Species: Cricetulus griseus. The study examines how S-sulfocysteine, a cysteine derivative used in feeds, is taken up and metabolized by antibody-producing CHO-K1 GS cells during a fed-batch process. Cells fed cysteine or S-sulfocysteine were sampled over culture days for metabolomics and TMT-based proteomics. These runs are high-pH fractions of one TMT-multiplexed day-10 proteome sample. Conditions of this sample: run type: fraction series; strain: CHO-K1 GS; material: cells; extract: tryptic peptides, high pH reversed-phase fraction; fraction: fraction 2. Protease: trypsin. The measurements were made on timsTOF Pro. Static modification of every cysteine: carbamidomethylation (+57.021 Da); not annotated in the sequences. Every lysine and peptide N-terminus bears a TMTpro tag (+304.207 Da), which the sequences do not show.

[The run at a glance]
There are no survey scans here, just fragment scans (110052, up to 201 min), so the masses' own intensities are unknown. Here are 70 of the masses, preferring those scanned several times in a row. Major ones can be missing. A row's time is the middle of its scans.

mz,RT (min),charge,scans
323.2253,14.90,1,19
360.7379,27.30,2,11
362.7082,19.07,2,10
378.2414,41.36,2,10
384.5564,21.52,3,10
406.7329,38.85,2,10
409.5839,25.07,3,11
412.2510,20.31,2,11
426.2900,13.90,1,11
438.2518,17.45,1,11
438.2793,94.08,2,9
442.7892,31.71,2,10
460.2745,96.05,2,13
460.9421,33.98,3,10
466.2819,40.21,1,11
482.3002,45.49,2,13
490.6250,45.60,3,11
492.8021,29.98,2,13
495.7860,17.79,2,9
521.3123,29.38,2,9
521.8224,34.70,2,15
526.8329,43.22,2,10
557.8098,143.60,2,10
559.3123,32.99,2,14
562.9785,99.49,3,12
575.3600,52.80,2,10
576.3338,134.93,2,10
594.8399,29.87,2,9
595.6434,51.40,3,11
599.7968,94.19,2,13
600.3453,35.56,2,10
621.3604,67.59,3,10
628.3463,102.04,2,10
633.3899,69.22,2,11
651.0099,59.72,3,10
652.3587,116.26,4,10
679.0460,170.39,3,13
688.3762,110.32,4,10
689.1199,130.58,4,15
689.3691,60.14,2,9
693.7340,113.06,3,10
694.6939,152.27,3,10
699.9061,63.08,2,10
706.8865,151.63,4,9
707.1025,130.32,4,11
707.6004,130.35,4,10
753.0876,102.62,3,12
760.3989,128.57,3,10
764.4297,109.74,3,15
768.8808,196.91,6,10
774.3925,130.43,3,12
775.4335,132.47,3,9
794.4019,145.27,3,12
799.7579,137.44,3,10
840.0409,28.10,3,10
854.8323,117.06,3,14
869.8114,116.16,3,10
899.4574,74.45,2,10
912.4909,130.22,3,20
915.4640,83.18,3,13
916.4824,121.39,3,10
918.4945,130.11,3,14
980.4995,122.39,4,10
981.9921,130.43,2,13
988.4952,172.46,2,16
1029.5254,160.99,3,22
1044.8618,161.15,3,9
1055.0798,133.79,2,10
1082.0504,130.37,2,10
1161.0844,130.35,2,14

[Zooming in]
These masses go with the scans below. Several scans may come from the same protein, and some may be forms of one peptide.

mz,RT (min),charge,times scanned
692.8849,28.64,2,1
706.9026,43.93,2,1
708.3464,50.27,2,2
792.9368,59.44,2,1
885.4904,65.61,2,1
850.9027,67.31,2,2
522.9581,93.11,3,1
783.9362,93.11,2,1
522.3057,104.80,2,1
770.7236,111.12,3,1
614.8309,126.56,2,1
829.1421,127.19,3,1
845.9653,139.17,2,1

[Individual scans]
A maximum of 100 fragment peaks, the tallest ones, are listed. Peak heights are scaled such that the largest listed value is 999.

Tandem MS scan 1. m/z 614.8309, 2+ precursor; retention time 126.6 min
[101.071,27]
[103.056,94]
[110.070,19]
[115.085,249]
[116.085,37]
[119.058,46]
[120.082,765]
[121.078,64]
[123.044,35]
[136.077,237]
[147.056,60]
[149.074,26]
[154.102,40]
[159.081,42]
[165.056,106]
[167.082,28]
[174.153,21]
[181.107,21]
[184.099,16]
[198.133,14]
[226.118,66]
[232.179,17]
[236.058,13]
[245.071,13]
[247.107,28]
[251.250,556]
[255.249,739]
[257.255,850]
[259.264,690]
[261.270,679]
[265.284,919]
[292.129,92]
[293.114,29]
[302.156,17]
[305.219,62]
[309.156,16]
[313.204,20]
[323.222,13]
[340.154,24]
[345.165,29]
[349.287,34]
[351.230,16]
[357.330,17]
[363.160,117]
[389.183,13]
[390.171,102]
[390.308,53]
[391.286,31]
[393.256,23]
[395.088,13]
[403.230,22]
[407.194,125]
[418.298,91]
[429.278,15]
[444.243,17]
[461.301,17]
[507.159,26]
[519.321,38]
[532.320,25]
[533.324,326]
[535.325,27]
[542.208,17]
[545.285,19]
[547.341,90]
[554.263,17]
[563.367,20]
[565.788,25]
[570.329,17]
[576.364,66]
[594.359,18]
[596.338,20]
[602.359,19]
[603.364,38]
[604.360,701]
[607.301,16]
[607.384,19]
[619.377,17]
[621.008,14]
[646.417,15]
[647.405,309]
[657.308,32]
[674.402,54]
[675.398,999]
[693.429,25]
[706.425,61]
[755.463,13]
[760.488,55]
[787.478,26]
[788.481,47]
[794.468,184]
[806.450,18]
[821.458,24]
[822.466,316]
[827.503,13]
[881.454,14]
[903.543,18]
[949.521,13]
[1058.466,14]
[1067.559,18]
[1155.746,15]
Top candidate: IDAAFPQY 95%
Fragment annotation:
- 407.194: y3
- 554.263: y4
- 418.298: b1
- 533.324: b2
- 604.360: b3
- 675.398: b4
- 822.466: b5
- 292.129: y2-H2O
- 293.114: y2-NH3
- 389.183: y3-H2O
- 576.364: a3
- 647.405: a4
- 794.468: a5
- 101.071: Q immonium
- 120.082: F immonium
- 136.077: Y immonium

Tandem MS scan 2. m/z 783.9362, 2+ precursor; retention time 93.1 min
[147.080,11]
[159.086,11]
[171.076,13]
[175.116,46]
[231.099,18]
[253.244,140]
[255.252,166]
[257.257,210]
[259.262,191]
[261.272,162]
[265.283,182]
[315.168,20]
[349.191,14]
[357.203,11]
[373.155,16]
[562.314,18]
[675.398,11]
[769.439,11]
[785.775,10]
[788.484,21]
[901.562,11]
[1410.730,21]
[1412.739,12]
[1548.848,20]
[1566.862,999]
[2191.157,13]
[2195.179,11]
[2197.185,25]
Top candidate: AGELILTSESSR 90%
Fragment annotation:
- 175.116: y1
- 562.314: b3
- 675.398: b4
- 788.484: b5
- 901.562: b6
- 1566.862: p

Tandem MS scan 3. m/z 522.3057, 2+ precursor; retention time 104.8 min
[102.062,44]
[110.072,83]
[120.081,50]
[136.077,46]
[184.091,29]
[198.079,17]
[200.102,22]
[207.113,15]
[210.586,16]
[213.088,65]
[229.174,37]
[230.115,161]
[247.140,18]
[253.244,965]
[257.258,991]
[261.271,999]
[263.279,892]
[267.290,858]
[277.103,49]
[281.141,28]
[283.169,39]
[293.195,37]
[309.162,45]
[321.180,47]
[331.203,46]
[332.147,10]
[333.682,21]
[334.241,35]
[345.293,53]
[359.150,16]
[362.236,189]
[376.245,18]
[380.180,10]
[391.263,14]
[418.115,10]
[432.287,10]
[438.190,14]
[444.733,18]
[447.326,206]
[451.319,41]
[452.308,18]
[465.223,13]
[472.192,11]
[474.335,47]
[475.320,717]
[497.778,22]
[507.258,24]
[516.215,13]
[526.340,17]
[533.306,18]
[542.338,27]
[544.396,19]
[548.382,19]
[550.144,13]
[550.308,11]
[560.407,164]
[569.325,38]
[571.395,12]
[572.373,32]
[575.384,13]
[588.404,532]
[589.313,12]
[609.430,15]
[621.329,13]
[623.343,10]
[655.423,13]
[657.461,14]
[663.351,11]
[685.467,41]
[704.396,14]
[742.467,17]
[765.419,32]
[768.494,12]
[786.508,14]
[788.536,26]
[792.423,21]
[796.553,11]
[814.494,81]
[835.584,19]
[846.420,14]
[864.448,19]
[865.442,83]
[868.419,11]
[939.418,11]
Top candidate: GLLPEPN 85%
Fragment annotation:
- 230.115: y2
- 359.150: y3
- 362.236: b1
- 475.320: b2
- 588.404: b3
- 685.467: b4
- 814.494: b5
- 213.088: y2-NH3
- 438.190: y4-H2O
- 334.241: a1
- 447.326: a2
- 560.407: a3
- 657.461: a4
- 786.508: a5

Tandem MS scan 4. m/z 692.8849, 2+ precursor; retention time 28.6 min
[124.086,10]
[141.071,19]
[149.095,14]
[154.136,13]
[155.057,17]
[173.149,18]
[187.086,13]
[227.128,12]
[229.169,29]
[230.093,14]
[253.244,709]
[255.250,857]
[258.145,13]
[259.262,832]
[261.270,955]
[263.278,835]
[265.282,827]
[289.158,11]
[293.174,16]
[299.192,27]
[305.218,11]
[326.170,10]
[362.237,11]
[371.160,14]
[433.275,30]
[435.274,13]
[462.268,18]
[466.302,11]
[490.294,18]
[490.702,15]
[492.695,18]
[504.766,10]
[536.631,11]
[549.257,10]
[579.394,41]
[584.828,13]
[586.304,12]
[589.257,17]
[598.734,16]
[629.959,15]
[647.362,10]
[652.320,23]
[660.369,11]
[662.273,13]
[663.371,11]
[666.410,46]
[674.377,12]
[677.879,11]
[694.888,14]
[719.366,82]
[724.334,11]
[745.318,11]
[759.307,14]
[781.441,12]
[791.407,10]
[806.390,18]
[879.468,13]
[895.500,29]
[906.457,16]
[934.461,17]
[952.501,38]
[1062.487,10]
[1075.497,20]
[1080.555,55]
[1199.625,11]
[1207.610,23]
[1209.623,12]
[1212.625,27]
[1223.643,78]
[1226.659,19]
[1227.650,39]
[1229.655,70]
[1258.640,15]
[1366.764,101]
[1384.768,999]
Top candidate: QGNDSQK 90%
Fragment annotation:
- 666.410: y3
- 781.441: y4
- 952.501: y6
- 433.275: b1
- 490.294: b2
- 719.366: b4
- 806.390: b5
- 934.461: b6
- 906.457: a6
- 1384.768: p

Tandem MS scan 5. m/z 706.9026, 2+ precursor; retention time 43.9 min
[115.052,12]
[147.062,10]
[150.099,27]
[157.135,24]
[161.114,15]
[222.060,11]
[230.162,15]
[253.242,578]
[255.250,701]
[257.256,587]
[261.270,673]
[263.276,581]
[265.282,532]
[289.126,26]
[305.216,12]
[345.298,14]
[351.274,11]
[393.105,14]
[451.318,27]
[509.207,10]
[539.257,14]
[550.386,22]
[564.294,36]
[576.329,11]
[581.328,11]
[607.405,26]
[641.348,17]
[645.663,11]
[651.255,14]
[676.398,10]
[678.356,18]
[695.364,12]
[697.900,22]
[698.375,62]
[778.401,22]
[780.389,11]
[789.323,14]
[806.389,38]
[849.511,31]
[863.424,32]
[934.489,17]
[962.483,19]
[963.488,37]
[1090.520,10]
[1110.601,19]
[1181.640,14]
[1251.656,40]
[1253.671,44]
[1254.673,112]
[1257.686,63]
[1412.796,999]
Top candidate: SGDNQGVK 90%
Fragment annotation:
- 451.318: y1
- 550.386: y2
- 607.405: y3
- 849.511: y5
- 564.294: b3
- 806.389: b5
- 863.424: b6
- 962.483: b7
- 778.401: a5
- 934.489: a7
- 697.900: p-H2O++
- 1412.796: p
- 305.216: whole tag

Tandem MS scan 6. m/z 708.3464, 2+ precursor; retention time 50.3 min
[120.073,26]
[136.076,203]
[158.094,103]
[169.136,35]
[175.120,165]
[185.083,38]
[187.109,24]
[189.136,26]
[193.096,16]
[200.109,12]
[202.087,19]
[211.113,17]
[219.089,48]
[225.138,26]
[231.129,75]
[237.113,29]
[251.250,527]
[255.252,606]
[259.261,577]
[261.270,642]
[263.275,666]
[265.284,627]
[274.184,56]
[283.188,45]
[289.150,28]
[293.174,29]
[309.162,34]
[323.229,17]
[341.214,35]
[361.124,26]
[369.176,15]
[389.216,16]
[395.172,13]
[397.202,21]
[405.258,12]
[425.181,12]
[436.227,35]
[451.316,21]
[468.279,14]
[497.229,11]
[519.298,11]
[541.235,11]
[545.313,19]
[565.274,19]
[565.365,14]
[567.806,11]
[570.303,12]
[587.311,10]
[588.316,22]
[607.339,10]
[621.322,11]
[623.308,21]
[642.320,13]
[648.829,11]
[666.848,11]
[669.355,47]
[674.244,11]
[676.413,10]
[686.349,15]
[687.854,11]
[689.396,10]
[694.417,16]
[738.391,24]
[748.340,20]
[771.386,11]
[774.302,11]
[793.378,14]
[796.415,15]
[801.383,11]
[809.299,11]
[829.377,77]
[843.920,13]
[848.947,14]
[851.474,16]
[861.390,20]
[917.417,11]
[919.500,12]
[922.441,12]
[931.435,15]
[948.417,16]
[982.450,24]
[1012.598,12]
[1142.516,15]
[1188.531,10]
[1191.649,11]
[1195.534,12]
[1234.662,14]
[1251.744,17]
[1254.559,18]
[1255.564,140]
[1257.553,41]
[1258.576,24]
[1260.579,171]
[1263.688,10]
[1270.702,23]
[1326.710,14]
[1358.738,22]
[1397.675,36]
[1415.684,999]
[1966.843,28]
Top candidate: YSNCPTDVR 90%
Fragment annotation:
- 175.120: y1
- 274.184: y2
- 389.216: y3
- 587.311: y5
- 861.390: y7
- 948.417: y8
- 468.279: b1
- 669.355: b3
- 829.377: b4
- 1142.516: b7
- 158.094: y1-NH3
- 136.076: Y immonium

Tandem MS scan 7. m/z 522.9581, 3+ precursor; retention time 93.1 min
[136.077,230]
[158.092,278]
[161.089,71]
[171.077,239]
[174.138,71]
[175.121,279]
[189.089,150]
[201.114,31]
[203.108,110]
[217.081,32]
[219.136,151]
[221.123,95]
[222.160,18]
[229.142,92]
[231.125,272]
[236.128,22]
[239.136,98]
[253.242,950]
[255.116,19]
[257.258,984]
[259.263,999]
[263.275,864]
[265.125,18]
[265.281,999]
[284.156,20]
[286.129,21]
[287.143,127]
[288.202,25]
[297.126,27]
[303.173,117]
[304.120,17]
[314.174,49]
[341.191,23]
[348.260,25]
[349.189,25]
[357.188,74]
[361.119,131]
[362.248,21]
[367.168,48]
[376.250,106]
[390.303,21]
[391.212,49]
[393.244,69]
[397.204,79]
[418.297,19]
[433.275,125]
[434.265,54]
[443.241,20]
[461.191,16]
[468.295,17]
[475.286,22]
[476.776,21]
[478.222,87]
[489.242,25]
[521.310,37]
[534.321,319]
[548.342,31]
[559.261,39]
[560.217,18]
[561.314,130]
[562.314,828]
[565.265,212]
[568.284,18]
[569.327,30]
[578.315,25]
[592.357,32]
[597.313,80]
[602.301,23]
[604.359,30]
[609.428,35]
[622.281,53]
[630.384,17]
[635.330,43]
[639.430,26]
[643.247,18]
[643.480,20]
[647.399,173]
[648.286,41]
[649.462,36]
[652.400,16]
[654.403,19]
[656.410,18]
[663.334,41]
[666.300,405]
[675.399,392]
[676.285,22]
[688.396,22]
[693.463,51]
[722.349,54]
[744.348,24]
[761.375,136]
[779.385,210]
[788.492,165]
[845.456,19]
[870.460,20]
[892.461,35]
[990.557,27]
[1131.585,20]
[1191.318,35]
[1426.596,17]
Same neutral mass as scan 2, at another charge and at about the same time. Shared peaks include scan 2's b3, b4, b5 and y1.
Top candidate: AGELILTSESSR 99%
Fragment annotation:
- 175.121: y1
- 349.189: y3
- 478.222: y4
- 565.265: y5
- 666.300: y6
- 779.385: y7
- 892.461: y8
- 376.250: b1
- 433.275: b2
- 562.314: b3
- 675.399: b4
- 788.492: b5
- 158.092: y1-NH3
- 461.191: y4-NH3
- 648.286: y6-H2O
- 761.375: y7-H2O
- 348.260: a1
- 534.321: a3
- 647.399: a4

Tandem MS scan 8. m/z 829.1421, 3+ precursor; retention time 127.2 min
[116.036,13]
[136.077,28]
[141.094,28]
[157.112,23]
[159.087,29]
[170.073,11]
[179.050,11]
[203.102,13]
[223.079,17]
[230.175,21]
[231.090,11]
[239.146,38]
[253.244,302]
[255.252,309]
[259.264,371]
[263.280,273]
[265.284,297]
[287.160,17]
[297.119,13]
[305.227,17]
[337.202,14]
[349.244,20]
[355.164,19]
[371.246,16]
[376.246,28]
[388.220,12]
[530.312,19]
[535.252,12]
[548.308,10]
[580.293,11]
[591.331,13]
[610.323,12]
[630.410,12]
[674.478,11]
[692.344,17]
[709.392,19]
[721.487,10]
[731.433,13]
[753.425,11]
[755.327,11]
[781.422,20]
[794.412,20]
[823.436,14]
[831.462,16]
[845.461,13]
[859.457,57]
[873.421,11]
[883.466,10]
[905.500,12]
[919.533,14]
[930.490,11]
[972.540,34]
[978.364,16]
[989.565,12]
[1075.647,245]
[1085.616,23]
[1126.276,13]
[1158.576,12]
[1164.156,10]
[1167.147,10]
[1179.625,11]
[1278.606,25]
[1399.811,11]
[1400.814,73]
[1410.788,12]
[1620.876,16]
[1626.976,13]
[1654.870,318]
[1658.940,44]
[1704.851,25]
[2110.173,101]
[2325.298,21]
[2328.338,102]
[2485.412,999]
Top candidate: APEQELLPLDPEEIRK 90%
Fragment annotation:
- 1075.647: y6
- 1400.814: y9
- 1626.976: y11
- 2110.173: y15
- 376.246: b1
- 859.457: b5
- 972.540: b6
- 1085.616: b7
- 1410.788: b10
- 831.462: a5
- 2485.412: p

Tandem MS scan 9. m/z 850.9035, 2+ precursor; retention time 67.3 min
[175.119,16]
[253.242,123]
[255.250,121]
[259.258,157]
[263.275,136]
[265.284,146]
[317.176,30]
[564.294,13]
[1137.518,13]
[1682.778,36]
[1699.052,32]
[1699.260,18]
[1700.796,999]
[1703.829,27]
Top candidate: unknown

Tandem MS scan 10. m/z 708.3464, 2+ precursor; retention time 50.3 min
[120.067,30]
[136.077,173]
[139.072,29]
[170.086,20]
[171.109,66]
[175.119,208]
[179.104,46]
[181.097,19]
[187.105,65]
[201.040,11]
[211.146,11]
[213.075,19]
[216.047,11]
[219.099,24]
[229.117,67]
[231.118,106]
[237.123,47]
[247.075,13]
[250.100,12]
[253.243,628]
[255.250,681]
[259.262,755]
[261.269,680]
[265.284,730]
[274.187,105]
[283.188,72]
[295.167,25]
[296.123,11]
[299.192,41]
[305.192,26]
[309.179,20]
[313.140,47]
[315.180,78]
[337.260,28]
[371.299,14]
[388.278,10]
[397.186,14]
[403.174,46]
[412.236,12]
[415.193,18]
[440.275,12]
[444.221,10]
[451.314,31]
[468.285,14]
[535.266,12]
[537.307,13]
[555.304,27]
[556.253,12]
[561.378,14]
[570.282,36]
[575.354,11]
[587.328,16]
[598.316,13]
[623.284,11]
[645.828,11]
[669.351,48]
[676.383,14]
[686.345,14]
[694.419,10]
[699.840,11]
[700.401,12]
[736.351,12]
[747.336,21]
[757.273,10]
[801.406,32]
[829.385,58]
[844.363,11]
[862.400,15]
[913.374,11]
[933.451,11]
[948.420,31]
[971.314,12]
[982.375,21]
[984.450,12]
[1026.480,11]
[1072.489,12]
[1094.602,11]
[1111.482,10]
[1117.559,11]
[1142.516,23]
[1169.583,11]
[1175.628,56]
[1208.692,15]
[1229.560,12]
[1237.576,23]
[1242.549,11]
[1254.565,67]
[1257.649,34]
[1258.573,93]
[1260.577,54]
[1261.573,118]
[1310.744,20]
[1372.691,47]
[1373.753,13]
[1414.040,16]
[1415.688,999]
Same precursor as scan 6 and at about the same time. Recurring here: scan 6's b1, b3, b4, b7, y1, y2 and y8.
Top candidate: YSNCPTDVR 90%
Fragment annotation:
- 175.119: y1
- 274.187: y2
- 747.336: y6
- 948.420: y8
- 468.285: b1
- 555.304: b2
- 669.351: b3
- 829.385: b4
- 1142.516: b7
- 237.123: y4-NH3++
- 570.282: y5-NH3
- 844.363: y7-NH3
- 537.307: b2-H2O
- 440.275: a1
- 699.840: p-NH3++
- 1415.688: p
- 136.077: Y immonium

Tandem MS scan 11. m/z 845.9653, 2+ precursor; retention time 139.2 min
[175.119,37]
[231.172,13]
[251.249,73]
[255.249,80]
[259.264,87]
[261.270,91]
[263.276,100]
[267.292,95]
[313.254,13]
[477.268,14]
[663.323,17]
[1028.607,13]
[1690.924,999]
Top candidate: GDADSLALLGDALR 60%
Fragment annotation:
- 175.119: y1
- 1028.607: y10
- 477.268: b2
- 663.323: b4
- 1690.924: p

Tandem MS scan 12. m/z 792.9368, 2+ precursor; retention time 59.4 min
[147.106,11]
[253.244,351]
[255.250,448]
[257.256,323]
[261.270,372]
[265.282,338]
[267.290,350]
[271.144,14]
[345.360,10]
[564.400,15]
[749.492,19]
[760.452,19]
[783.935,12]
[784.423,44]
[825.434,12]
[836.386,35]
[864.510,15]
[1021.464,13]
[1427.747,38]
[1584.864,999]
Top candidate: ACGQDGQLK 75%
Fragment annotation:
- 564.400: y2
- 749.492: y4
- 864.510: y5
- 836.386: b5
- 1021.464: b7
- 783.935: p-H2O++
- 784.423: p-NH3++
- 1584.864: p

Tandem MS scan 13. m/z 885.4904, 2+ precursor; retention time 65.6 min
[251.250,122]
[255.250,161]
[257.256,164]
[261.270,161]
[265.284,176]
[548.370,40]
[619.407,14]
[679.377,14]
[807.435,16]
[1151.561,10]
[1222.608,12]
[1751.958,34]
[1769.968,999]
Top candidate: no reliable match

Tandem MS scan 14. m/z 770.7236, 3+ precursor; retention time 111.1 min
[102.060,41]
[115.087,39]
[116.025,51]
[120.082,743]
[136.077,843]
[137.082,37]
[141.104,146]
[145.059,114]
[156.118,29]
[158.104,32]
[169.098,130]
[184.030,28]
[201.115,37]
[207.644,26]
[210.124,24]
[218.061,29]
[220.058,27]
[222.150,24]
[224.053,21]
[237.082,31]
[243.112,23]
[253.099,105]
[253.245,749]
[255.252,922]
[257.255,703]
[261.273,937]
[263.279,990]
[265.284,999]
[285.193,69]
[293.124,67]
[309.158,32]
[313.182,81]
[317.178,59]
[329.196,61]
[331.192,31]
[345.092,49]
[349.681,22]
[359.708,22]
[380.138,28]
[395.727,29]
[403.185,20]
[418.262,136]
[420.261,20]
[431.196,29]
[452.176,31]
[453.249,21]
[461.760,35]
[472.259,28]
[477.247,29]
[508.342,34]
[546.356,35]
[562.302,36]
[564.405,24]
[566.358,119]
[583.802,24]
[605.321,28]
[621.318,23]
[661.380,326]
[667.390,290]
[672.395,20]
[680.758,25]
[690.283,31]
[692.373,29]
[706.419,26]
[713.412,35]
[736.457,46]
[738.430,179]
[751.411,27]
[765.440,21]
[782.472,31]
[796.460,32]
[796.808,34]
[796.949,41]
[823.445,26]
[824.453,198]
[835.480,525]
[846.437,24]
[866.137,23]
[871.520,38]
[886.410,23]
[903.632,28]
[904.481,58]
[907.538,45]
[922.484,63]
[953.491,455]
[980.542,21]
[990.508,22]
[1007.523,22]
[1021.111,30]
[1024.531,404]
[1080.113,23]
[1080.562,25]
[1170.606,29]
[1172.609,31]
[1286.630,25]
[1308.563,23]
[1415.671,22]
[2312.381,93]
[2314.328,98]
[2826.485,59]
Top candidate: LQDYEAFCGSPATDK 99%
Fragment annotation:
- 566.358: y2
- 667.390: y3
- 738.430: y4
- 835.480: y5
- 461.760: y6++
- 1286.630: y9
- 546.356: b2
- 661.380: b3
- 824.453: b4
- 953.491: b5
- 1024.531: b6
- 453.249: y6-NH3++
- 120.082: F immonium
- 136.077: Y immonium
- 137.082: Y immonium iso1

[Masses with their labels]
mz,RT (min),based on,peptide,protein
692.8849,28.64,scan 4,QGNDSQK,MOCS3
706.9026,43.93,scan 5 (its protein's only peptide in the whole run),SGDNQGVK,Dgkh (rests on one peptide)
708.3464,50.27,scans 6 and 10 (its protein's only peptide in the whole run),YSNCPTDVR,ORC4 (rests on one peptide)
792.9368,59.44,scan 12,ACGQDGQLK (uncertain),"Ribonucleoprotein PTB-binding 1 (G3H6D0), if the peptide is right"
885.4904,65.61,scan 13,unknown,-
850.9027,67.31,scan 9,unknown,-
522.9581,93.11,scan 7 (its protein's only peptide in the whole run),AGELILTSESSR,Mrpl58 (rests on one peptide)
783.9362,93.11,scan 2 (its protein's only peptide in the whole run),AGELILTSESSR,Mrpl58 (rests on one peptide)
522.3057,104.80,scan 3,GLLPEPN,Ribonucleoprotein PTB-binding 1 (G3H6D0)
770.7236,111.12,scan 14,LQDYEAFCGSPATDK,MOCS3
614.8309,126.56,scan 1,IDAAFPQY,MOCS3
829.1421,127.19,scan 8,APEQELLPLDPEEIRK,Ribonucleoprotein PTB-binding 1 (G3H6D0)
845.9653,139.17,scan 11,GDADSLALLGDALR (uncertain),"MOCS3, if the peptide is right"

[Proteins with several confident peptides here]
- Scans 1, 4 and 14: 3 peptides of Adenylyltransferase and sulfurtransferase MOCS3 (MOCS3, A0A8C2LH35). These scans cover residues 310-324, 415-421 and 454-461 of its 461 residues. Scan 11 may belong here too.
- Scans 3 and 8: 2 peptides of Ribonucleoprotein PTB-binding 1 (I79_005885, G3H6D0). These scans cover residues 31-46 and 323-329 of its 765 residues. Scan 12 may belong here too.